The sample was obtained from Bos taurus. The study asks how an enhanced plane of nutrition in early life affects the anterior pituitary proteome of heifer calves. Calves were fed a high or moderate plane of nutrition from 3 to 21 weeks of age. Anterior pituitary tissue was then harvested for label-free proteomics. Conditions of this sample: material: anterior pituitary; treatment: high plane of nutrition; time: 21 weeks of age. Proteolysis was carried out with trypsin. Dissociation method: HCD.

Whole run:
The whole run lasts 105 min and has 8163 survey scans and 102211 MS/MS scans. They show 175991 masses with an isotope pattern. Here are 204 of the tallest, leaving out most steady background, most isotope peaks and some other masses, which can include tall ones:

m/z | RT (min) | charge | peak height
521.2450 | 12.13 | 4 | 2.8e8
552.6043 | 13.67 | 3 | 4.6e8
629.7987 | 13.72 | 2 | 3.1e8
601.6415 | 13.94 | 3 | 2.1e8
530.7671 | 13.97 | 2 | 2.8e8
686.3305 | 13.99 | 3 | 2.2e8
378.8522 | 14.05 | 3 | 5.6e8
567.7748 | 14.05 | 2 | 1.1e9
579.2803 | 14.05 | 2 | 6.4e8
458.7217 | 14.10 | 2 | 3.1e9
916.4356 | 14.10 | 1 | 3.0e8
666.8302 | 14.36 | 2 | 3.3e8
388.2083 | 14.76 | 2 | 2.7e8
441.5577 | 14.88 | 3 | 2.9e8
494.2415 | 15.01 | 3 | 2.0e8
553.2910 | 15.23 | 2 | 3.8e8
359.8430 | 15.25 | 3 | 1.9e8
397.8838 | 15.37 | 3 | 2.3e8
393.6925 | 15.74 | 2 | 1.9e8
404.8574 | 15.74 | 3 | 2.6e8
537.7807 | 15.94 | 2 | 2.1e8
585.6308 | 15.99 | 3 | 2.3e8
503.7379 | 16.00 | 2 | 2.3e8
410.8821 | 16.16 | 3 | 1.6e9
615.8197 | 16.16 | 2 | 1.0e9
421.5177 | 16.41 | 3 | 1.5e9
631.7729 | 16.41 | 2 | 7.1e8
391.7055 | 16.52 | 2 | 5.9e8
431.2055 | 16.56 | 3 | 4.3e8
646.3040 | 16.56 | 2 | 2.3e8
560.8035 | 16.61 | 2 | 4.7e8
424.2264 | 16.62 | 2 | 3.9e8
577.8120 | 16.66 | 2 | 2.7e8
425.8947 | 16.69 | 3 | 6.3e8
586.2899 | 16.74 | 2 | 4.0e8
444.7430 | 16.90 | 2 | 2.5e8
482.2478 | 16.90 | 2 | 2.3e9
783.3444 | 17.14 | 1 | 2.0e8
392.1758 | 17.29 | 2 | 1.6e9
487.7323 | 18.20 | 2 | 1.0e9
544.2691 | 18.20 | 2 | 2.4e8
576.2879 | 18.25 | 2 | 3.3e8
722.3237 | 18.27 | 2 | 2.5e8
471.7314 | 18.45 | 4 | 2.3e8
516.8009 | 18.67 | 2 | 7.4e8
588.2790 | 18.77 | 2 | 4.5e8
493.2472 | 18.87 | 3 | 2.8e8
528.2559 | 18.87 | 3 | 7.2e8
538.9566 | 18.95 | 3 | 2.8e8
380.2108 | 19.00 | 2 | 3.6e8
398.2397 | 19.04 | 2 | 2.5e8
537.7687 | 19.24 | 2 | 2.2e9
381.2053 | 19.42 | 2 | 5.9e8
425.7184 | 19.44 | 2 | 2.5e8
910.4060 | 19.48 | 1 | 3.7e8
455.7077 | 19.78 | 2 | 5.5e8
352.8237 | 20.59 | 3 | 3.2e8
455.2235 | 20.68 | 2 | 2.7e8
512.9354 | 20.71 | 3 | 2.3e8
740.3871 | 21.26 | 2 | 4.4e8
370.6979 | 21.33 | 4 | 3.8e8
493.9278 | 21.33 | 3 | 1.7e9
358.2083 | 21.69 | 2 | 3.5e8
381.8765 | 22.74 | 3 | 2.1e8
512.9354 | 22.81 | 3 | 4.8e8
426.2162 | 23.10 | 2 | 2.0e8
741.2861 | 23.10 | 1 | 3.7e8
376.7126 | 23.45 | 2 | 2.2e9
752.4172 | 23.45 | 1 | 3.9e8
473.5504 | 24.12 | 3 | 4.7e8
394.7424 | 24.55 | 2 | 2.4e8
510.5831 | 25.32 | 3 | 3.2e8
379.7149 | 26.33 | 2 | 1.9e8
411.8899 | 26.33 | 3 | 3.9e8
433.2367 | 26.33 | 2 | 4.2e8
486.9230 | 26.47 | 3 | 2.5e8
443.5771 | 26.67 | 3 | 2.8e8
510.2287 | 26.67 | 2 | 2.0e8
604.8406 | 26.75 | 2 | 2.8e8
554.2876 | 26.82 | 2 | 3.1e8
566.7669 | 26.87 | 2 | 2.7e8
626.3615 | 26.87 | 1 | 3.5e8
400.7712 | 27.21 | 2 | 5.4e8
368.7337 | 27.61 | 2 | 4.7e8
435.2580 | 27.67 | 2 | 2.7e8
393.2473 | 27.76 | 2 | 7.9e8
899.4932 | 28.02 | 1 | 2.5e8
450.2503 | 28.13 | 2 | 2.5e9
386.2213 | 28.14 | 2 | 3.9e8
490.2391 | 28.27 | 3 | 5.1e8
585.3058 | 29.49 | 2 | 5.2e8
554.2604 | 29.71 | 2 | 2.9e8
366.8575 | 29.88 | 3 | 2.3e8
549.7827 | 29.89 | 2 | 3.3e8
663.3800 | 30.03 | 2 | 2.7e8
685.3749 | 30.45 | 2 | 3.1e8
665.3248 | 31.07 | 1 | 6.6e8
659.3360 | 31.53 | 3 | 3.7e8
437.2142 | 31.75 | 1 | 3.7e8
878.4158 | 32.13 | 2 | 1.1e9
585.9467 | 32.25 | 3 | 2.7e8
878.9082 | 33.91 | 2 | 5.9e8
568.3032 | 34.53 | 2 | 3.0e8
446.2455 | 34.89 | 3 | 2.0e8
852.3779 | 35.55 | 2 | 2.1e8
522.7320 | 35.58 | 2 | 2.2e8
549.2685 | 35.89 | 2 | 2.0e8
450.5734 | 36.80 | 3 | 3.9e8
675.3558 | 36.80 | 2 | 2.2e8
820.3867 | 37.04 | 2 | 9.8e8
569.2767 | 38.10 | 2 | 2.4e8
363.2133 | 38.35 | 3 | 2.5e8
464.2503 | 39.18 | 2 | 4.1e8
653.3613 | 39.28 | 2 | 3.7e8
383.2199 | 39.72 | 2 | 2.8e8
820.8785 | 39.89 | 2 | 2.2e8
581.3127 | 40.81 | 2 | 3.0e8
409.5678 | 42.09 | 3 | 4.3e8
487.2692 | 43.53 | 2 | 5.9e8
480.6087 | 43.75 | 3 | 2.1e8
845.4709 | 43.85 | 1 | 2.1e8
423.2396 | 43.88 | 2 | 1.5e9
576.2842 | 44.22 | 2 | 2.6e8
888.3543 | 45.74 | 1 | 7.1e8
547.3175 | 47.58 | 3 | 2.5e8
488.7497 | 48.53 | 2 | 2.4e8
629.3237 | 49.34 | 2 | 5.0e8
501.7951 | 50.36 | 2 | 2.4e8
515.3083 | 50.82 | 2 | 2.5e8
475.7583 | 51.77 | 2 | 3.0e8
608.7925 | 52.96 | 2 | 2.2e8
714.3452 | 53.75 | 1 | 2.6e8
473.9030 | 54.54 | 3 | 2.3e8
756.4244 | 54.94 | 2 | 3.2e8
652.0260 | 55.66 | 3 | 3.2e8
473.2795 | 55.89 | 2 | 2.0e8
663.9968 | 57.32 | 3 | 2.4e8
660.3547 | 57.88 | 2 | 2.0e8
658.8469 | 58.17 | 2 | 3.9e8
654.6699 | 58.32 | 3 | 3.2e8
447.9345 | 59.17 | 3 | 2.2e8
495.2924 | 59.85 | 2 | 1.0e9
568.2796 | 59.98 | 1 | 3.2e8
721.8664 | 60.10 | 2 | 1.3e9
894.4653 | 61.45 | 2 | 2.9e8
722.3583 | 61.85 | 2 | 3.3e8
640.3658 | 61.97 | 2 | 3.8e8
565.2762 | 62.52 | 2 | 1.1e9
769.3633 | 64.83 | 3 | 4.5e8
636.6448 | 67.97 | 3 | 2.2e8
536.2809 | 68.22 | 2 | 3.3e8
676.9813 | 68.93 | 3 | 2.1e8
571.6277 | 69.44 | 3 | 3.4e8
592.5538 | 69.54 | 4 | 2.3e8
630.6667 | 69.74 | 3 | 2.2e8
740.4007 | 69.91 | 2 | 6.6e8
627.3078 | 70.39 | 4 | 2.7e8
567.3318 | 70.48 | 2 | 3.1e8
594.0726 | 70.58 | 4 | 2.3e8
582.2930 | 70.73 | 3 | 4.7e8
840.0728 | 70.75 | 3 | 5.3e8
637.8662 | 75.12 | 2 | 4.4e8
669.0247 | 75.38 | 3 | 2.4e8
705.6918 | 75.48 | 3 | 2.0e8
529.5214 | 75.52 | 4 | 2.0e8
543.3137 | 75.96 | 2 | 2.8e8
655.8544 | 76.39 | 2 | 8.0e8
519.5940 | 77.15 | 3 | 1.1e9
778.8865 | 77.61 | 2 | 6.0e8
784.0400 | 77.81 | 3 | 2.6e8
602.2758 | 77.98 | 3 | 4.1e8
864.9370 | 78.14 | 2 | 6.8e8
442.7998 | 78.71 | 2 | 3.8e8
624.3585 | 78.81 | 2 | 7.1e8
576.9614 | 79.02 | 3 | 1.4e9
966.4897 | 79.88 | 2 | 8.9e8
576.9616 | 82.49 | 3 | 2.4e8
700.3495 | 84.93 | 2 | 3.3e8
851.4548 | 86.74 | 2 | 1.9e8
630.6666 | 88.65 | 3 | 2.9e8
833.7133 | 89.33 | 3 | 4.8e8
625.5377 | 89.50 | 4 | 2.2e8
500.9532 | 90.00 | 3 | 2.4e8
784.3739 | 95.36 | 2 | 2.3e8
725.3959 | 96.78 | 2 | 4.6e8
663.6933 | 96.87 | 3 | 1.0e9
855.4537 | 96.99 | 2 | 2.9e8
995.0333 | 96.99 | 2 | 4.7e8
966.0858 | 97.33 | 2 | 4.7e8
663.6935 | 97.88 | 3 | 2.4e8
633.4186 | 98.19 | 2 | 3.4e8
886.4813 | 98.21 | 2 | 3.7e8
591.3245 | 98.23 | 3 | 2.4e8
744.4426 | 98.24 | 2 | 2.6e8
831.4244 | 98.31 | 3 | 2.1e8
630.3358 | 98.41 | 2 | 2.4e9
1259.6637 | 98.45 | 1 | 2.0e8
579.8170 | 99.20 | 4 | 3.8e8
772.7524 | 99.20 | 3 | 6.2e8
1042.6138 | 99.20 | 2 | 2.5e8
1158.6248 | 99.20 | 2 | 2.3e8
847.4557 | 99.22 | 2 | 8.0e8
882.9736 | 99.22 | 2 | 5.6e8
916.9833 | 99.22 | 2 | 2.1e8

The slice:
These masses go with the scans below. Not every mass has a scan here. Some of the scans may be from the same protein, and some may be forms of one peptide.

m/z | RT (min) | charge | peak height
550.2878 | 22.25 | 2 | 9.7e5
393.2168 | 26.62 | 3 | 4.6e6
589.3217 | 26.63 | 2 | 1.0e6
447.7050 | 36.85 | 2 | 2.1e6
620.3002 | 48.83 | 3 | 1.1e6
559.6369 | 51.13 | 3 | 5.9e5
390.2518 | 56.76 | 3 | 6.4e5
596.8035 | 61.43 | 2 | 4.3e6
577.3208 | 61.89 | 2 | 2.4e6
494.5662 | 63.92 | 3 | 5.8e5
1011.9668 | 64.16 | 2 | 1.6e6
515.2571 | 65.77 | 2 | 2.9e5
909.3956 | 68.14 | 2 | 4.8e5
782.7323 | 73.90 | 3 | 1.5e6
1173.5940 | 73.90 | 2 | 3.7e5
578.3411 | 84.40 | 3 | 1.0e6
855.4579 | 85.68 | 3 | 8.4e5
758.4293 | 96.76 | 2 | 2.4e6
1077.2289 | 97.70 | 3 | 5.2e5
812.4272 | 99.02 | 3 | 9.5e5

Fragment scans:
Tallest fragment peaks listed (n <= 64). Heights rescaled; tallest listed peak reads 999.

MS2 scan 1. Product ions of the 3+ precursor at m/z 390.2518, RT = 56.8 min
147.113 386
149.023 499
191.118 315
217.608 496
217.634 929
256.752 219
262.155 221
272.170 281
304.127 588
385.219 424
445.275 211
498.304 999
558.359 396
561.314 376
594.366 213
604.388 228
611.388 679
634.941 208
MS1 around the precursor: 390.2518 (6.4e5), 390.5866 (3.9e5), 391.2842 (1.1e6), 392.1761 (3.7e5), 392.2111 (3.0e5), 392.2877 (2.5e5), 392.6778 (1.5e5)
Suggested sequence: LRDILLQGLK
Assignment confidence: high
From: Serine/threonine-protein kinase VRK1 (VRK1, Q32PI1)
Marked peaks: y1 147.113, y4 445.275, y5 558.359, b3 385.219, b4 498.304, b5 611.388, b5-NH3 594.366

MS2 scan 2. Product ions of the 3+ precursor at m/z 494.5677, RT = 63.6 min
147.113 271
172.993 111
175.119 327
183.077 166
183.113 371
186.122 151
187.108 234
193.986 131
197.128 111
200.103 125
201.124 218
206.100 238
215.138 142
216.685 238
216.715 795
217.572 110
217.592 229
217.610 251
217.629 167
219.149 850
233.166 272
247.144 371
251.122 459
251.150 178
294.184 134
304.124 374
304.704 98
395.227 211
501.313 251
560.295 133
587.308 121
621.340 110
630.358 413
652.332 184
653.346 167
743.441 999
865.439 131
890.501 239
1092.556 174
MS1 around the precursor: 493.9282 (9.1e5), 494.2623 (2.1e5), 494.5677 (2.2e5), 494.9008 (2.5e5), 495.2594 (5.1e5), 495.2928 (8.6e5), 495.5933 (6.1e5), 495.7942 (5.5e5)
Suggested sequence: not identified

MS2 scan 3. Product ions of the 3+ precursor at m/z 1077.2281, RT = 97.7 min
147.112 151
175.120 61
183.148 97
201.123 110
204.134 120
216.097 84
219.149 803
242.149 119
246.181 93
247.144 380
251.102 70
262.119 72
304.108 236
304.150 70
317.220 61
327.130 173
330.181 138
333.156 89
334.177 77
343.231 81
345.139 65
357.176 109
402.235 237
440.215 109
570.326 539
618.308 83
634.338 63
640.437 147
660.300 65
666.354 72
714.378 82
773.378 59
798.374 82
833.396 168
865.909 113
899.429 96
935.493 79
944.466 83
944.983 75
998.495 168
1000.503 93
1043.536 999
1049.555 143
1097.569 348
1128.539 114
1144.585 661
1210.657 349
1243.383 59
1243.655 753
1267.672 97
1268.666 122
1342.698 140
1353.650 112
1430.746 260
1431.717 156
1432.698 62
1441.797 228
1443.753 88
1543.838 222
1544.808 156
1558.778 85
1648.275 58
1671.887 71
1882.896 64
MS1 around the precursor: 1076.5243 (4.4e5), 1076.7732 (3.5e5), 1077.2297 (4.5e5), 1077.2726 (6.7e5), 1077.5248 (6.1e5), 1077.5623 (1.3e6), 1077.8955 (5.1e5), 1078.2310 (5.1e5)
Suggested sequence: FNAVATAHSVVLGYLQDTVVTPLSQQEDVK
Assignment confidence: high
From: Exocyst complex component Sec8 (EXOC4, A6QLD1)
Marked peaks: y1 147.112, y2 246.181, y5 618.308, y7 833.396, y9 1043.536, y10 1144.585, y11 1243.655, y12 1342.698, y13 1443.753, y14 1558.778, b2 262.119, b3 333.156, b9 899.429, b10 998.495, b11 1097.569, b12 1210.657, b13 1267.672, b13++ 634.338, b14 1430.746, b15 1543.838, b16 1671.887, b18++ 944.466, b18-H2O++ 935.493, int TV 201.123, int SQ 216.097, int LQ 242.149, int QDT-H2O 327.130, int LGY 334.177, int QDT 345.139, int LQD 357.176, b13 isotope 1268.666

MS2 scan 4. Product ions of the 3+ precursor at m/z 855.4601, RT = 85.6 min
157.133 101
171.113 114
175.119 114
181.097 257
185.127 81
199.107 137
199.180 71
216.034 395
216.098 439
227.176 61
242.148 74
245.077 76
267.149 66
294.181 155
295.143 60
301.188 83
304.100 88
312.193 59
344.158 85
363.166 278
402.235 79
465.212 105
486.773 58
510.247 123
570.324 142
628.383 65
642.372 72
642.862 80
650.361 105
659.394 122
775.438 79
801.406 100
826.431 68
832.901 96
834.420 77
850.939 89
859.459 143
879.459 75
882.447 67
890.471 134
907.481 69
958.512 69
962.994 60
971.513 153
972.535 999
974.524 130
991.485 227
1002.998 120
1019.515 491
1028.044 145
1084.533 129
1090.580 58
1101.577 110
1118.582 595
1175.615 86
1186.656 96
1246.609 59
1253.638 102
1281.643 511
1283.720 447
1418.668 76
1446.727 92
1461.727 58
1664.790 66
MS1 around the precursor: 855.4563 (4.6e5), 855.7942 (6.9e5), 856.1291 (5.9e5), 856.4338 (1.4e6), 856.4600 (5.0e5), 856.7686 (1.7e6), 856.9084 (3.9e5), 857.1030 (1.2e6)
Suggested sequence: RLLSSAFDEVYPTLPTDVQTAIK
Assignment confidence: fairly high
From: Importin 5 (IPO5, A0ABI0P597)
Marked peaks: y9 972.535, y9++ 486.773, y11 1186.656, y12 1283.720, y12++ 642.372, b6 628.383, b7 775.438, b8 890.471, b9 1019.515, b10 1118.582, b11 1281.643, b18++ 1002.998, b10-NH3 1101.577, b13-H2O 1461.727, int PTL-H2O 294.181, int PTL 312.193

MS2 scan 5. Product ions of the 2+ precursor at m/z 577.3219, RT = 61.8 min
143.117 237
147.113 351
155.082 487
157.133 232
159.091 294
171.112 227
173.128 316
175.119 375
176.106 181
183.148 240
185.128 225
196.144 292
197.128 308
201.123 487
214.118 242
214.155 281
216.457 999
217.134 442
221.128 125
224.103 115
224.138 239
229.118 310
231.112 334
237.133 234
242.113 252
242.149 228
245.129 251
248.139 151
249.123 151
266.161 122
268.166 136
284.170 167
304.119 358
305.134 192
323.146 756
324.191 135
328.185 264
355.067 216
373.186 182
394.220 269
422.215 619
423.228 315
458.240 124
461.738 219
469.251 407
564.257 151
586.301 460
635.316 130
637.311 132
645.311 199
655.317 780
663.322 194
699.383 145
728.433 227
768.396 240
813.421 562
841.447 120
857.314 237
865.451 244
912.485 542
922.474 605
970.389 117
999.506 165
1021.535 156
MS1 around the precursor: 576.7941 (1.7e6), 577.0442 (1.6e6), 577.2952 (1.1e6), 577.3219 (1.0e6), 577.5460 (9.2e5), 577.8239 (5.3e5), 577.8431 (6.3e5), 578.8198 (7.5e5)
Suggested sequence: QLVNIYFTR
Assignment confidence: high
From: E3 ubiquitin-protein ligase HACE1 (HACE1, F1N6G5)
Marked peaks: y1 175.119, y3 423.228, y4 586.301, y5 699.383, y6 813.421, y7 912.485, b2 242.149, b2-H2O 224.138, b3-NH3 324.191, a2 214.155

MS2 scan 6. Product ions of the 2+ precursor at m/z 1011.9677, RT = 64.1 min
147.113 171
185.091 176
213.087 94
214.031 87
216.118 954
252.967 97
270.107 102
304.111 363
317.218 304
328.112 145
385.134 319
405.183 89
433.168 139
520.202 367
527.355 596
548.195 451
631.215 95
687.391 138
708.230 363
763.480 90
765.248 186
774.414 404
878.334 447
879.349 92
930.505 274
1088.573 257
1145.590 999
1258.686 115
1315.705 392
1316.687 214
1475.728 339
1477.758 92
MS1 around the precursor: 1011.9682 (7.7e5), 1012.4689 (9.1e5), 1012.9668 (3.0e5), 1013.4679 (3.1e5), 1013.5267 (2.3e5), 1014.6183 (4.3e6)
Suggested sequence: DPDGYC(+57.02)GLGGTGVSC(+57.02)PLGIK
Assignment confidence: high
From: Mitochondrial peptide methionine sulfoxide reductase (MSRA, P54149)
Marked peaks: y1 147.113, y3 317.218, y5 527.355, y6 687.391, y7 774.414, y9 930.505, y11 1088.573, y12 1145.590, y13 1258.686, y14 1315.705, y15 1475.728, b2 213.087, b3 328.112, b4 385.134, b5 548.195, b6 708.230, b7 765.248, b8 878.334, a2 185.091, a5 520.202, int PDG 270.107, int PDGY 433.168

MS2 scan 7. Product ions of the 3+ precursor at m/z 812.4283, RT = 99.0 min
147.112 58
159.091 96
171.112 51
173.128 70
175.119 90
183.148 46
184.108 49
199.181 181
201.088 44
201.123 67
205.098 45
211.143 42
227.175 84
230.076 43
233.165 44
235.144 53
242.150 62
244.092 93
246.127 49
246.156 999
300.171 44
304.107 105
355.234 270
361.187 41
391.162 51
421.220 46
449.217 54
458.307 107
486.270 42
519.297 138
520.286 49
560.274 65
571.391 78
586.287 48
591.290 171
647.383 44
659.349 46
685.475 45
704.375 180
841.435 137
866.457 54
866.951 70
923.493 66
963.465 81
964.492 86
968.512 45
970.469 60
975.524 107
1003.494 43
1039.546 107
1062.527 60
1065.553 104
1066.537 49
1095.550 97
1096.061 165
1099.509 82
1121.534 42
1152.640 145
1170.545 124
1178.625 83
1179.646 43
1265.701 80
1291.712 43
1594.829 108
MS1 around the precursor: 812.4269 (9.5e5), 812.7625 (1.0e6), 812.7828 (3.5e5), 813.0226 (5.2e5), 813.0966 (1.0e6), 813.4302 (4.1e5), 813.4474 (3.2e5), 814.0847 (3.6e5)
Suggested sequence: NDLLNRLEALIAEEHLMVDAR
Assignment confidence: high
From: Nudix hydrolase 5 (NUDT5, A0ABI0NQX7)
Marked peaks: y1 175.119, y2 246.156, y3 361.187, y5 591.290, y6 704.375, y7 841.435, y7++ 421.220, y8 970.469, y9 1099.509, y10 1170.545, b2 230.076, b8 968.512, b9 1039.546, b9++ 520.286, b10 1152.640, b11 1265.701, b14 1594.829, b15++ 866.457, b19++ 1095.550, int LL-CO 199.181, int EA 201.088, int LL 227.175, b15++ isotope 866.951, b19++ isotope 1096.061

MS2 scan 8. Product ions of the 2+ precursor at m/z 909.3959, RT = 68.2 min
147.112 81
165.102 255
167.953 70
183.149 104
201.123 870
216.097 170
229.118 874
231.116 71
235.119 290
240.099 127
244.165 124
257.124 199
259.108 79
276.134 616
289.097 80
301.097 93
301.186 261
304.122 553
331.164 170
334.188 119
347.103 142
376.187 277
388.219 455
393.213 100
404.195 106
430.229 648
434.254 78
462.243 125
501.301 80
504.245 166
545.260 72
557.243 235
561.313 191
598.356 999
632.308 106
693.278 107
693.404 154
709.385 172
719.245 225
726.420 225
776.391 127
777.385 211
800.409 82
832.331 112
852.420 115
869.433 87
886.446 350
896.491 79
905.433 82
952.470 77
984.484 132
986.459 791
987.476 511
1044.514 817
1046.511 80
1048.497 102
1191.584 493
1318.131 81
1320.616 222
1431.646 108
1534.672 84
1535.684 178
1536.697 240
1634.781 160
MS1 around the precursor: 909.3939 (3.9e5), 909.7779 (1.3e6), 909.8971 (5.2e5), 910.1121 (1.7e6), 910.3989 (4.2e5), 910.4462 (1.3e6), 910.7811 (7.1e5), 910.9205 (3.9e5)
Suggested sequence: DC(+57.02)GEWAIPGGMVDPGEK
Assignment confidence: fairly high
From: Nudix hydrolase 9 (NUDT9, F6RY34)
Marked peaks: y1 147.112, y4 430.229, y5 545.260, y10 986.459, b6 719.245, b7 832.331
Likely co-fragmented peptide: DLFQQGAPHVVSQEFGTC(+57.02)QPLSGPK (3+, m/z 909.78): b2 229.118, y2 244.165, y3 301.186, b3 376.187, y4 388.219, y5 501.301, b4 504.245, y6 598.356, y8 886.446, y10 1044.514, y11 1191.584, y12 1320.616, y15 1634.781

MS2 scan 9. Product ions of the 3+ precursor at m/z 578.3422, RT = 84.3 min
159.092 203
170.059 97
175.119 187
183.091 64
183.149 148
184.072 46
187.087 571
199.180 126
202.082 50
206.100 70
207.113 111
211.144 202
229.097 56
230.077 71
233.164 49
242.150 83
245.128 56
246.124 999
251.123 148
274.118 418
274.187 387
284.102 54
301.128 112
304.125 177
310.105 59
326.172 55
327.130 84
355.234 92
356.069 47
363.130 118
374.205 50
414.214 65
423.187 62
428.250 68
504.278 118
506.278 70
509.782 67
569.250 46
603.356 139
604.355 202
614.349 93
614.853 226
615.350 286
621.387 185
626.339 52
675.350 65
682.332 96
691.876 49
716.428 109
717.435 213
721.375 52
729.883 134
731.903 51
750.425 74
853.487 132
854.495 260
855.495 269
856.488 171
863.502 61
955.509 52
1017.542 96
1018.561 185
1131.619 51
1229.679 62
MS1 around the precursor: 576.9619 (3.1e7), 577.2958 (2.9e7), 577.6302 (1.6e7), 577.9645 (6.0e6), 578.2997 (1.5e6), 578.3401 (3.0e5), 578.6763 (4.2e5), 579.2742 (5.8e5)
Suggested sequence: LLQIASPFLEPHLVR
Assignment confidence: fairly high
From: Nuclear pore complex protein Nup155 (NUP155, A0A3Q1M9F3)
Marked peaks: y1 175.119, y2 274.187, y5 621.387, y6 750.425, y7 863.502, b3 355.234, y5-NH3 604.355, b8-NH3 853.487, a2 199.180

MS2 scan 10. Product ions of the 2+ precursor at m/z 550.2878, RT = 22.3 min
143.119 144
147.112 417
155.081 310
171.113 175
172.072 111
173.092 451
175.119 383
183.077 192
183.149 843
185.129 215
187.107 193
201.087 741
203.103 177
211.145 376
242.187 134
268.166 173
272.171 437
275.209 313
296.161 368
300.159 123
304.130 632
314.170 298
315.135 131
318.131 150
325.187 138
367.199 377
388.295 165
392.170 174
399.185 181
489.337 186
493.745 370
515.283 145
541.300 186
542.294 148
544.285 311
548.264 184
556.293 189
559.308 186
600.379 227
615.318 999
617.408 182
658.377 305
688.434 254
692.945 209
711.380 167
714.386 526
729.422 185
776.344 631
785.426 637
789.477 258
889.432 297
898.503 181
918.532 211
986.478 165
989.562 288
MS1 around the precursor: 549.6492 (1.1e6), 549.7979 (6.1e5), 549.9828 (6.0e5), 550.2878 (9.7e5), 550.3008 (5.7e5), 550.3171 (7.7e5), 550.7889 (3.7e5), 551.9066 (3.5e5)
Suggested sequence: IPLNNGVGC(+57.02)R
Assignment confidence: high
From: Endoplasmic reticulum-Golgi intermediate compartment protein (ERGIC1, A0AAA9T3D4)
Marked peaks: y1 175.119, y3 392.170, y5 548.264, y7 776.344, y8 889.432, y9 986.478, y9++ 493.745, b2 211.145, a2 183.149, int PLN 325.187
Likely co-fragmented peptide: EALAVANGTPR (2+, m/z 549.80): b2 201.087, y2 272.171, b3 314.170, y5 544.285, y6 615.318, y7 714.386, y8 785.426

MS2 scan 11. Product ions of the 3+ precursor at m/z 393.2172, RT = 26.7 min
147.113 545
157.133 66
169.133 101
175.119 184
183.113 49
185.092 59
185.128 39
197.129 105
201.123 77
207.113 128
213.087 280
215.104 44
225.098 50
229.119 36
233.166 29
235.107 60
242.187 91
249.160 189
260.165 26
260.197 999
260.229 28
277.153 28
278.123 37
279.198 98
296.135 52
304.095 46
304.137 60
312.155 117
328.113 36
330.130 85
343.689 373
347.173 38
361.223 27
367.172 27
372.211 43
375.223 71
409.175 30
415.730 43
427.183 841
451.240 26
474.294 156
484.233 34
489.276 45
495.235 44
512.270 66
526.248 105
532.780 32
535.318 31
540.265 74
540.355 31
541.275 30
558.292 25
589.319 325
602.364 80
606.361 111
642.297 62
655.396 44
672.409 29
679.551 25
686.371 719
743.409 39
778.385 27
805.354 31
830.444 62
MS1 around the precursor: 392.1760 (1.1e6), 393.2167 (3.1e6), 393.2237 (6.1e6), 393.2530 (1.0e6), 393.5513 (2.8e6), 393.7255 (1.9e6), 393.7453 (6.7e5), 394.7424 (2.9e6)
Suggested sequence: LYASHAQFIK
Assignment confidence: high
From: Nudix hydrolase 9 (NUDT9, F6RY34)
Marked peaks: y1 147.113, y2 260.197, y4 535.318, y5 606.361, y6 743.409, y6++ 372.211, y7 830.444, y7++ 415.730, y8++ 451.240, y9++ 532.780, b2 277.153, y2-H2O 242.187, a2 249.160, precursor++ 589.319, int ASH-H2O 278.123, int ASH 296.135, int ASHA 367.172

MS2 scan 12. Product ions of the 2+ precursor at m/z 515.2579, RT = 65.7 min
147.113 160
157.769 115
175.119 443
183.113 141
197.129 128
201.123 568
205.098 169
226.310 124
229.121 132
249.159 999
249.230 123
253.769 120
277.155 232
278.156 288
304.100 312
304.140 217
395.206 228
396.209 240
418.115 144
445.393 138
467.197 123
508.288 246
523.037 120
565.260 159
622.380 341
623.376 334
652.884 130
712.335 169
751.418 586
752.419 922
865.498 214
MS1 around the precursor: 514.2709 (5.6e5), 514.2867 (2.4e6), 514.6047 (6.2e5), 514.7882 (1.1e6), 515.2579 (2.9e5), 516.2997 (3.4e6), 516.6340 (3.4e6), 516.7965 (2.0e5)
Suggested sequence: FGLFSAEMK
Assignment confidence: fairly high
From: Phosphatidylinositol 4-kinase alpha (PI4KA, O02811)
Marked peaks: y1 147.113, y2 278.156, y5 565.260, y6 712.335, b2 205.098

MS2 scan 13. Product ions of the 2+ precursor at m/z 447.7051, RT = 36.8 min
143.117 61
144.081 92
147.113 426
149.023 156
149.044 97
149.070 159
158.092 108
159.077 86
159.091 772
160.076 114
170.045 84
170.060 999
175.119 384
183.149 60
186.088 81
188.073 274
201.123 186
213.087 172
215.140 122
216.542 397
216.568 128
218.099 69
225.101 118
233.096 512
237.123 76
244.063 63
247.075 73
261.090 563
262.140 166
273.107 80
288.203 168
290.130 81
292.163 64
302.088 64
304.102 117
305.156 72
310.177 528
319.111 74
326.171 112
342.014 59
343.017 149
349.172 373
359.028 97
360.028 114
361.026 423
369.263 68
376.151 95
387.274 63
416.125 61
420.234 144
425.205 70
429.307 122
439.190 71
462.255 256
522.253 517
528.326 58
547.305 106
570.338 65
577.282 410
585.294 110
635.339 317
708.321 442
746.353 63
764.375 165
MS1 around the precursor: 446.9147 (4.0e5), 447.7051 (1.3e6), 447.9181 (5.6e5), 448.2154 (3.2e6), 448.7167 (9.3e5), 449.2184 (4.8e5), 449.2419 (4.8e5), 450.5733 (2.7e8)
Suggested sequence: WMDISDK
Assignment confidence: high
From: Nudix hydrolase 9 (NUDT9, F6RY34)
Marked peaks: y1 147.113, y2 262.140, y3 349.172, y4 462.255, y5 577.282, y6 708.321, a2 290.130, precursor-NH3++ 439.190, W immonium 159.091

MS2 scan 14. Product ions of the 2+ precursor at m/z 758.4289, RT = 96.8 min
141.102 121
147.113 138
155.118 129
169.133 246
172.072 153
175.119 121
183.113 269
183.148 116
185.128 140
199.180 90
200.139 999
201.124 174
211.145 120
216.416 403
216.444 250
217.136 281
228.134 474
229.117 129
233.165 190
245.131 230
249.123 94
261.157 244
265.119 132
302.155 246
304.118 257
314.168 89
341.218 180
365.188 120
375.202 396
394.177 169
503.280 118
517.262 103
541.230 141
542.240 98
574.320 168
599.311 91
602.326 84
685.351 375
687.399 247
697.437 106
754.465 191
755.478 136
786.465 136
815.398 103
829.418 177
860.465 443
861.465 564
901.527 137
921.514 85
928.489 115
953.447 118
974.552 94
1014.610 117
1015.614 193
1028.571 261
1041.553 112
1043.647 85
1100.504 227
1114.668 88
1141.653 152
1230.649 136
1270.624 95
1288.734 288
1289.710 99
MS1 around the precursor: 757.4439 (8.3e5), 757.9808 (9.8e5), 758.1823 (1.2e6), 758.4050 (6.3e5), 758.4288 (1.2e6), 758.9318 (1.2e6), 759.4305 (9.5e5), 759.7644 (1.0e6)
Suggested sequence: NIFLNQVLAEINK
Assignment confidence: high
From: Exocyst complex component Sec8 (EXOC4, A6QLD1)
Marked peaks: y1 147.113, y2 261.157, y4 503.280, y5 574.320, y6 687.399, y7 786.465, y9 1028.571, y10 1141.653, y11 1288.734, b2 228.134, b3 375.202, b5 602.326, a2 200.139, int LAE 314.168, int QVL 341.218

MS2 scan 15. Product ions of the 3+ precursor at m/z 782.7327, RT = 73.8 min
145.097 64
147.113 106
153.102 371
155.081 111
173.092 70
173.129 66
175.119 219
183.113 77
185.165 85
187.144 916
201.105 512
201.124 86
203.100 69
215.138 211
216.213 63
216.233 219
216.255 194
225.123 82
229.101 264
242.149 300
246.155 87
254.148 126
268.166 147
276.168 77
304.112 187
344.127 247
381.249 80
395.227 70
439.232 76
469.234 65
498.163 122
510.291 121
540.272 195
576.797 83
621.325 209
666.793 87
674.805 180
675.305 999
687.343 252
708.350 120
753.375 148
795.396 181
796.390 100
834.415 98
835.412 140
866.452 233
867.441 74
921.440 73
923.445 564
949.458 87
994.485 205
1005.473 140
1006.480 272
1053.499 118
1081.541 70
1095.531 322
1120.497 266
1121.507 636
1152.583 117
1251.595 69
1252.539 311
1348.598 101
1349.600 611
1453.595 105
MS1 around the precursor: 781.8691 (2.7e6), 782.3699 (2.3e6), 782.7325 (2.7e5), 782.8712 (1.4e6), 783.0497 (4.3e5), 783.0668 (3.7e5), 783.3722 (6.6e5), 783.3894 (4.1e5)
Suggested sequence: GPLLEDGALSQAVTAGASSPEFTK
Assignment confidence: high
From: Family with sequence similarity 98 member A (FAM98A, F1N0S9)
Marked peaks: y1 147.113, y3 395.227, y5 621.325, y6 708.350, y7 795.396, y9 923.445, y10 994.485, y11 1095.531, b2 155.081, b3 268.166, b4 381.249, b5 510.291, b8 753.375, b9 866.452, b11 1081.541, b12 1152.583, int GAL 242.149
Likely co-fragmented peptide: TIPMDGNFFTYTR (2+, m/z 781.87): y1 175.119, b2 215.138, y2 276.168, y3 439.232, y5 687.343, y6 834.415, y8 1005.473, y9 1120.497, y11 1348.598

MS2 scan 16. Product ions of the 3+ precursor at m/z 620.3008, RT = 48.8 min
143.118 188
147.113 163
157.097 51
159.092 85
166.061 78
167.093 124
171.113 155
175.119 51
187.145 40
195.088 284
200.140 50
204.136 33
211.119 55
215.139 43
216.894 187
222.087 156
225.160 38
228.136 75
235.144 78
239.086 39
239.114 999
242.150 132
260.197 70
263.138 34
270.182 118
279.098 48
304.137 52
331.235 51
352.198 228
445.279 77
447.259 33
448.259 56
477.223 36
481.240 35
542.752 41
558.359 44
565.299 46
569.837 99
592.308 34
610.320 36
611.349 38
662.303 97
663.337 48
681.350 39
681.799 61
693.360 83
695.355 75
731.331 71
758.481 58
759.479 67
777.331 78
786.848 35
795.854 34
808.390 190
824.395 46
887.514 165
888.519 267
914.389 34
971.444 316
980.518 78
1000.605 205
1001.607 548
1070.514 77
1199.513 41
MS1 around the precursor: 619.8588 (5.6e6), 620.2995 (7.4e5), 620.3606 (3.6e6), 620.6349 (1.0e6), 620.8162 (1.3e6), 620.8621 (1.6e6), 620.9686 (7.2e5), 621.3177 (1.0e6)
Suggested sequence: GVIQVYDLGHDGQGMNR
Assignment confidence: high
From: Nuclear pore complex protein Nup155 (NUP155, A0A3Q1M9F3)
Marked peaks: y1 175.119, y4 477.223, y4++ 239.114, y6 662.303, y7 777.331, y8 914.389, y10++ 542.752, y11 1199.513, y12++ 681.799, y13++ 731.331, b2 157.097, b3 270.182, y14-NH3++ 786.848
Likely co-fragmented peptide: THIETVINALK (2+, m/z 619.86): y1 147.113, y2 260.197, y3 331.235, b3 352.198, y4 445.279, b4 481.240, y5 558.359, y7 758.481, y8 887.514, y9 1000.605

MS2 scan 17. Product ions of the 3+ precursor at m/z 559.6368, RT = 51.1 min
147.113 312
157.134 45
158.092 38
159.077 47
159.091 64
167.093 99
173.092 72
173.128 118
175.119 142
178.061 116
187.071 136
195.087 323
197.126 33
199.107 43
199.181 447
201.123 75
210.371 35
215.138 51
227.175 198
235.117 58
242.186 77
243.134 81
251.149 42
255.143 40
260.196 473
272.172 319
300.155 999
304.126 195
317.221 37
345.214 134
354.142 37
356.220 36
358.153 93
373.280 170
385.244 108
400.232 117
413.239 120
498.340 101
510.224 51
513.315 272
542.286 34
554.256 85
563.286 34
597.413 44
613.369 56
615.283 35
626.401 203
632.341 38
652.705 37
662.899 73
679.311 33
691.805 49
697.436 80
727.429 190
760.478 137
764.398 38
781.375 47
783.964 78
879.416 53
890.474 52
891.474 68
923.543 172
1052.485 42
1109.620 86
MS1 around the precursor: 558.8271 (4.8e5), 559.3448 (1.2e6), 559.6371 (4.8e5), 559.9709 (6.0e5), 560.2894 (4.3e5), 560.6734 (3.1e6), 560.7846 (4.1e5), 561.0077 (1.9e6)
Suggested sequence: TVSHEPLDTALLQPR
Assignment confidence: high
From: UBA7 protein (UBA7, Q5GF34)
Marked peaks: y1 175.119, y2 272.172, y3 400.232, y4 513.315, y5 626.401, y6 697.436, b2 201.123, b5 554.256, b7 764.398, b8 879.416, y1-NH3 158.092, y2-NH3 255.143, a2 173.128, int SHE 354.142

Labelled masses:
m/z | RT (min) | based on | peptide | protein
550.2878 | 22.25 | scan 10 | IPLNNGVGC(+57.02)R | ERGIC1
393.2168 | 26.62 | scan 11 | LYASHAQFIK | NUDT9
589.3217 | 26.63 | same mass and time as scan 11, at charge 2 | LYASHAQFIK | NUDT9
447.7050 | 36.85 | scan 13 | WMDISDK | NUDT9
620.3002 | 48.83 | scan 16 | GVIQVYDLGHDGQGMNR | NUP155
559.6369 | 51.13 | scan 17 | TVSHEPLDTALLQPR | UBA7
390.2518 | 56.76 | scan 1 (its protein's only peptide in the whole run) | LRDILLQGLK | VRK1 (rests on one peptide)
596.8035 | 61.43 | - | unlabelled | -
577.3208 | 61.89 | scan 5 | QLVNIYFTR | HACE1
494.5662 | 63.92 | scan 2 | unlabelled | -
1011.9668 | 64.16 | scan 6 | DPDGYC(+57.02)GLGGTGVSC(+57.02)PLGIK | MSRA
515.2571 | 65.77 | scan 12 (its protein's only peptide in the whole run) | FGLFSAEMK | PI4KA (rests on one peptide)
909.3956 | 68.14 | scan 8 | DC(+57.02)GEWAIPGGMVDPGEK | NUDT9
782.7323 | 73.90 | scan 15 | GPLLEDGALSQAVTAGASSPEFTK | FAM98A
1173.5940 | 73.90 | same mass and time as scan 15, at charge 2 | GPLLEDGALSQAVTAGASSPEFTK | FAM98A
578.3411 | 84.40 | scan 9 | LLQIASPFLEPHLVR | NUP155
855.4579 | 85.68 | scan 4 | RLLSSAFDEVYPTLPTDVQTAIK | IPO5
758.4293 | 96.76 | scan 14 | NIFLNQVLAEINK | EXOC4
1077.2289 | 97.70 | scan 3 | FNAVATAHSVVLGYLQDTVVTPLSQQEDVK | EXOC4
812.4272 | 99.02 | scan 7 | NDLLNRLEALIAEEHLMVDAR | NUDT5

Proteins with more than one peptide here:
- Scans 3 and 14: 2 peptides of Exocyst complex component Sec8 (EXOC4, A6QLD1). These scans cover residues 350-379 and 535-547 of its 975 residues.
- Scans 8, 11 and 13: 3 peptides of Nudix hydrolase 9 (NUDT9, F6RY34). These scans cover residues 206-222, 311-317 and 320-329 of its 350 residues.
- Scans 9 and 16: 2 peptides of Nuclear pore complex protein Nup155 (NUP155, A0A3Q1M9F3). These scans cover residues 356-372 and 1110-1124 of its 1449 residues.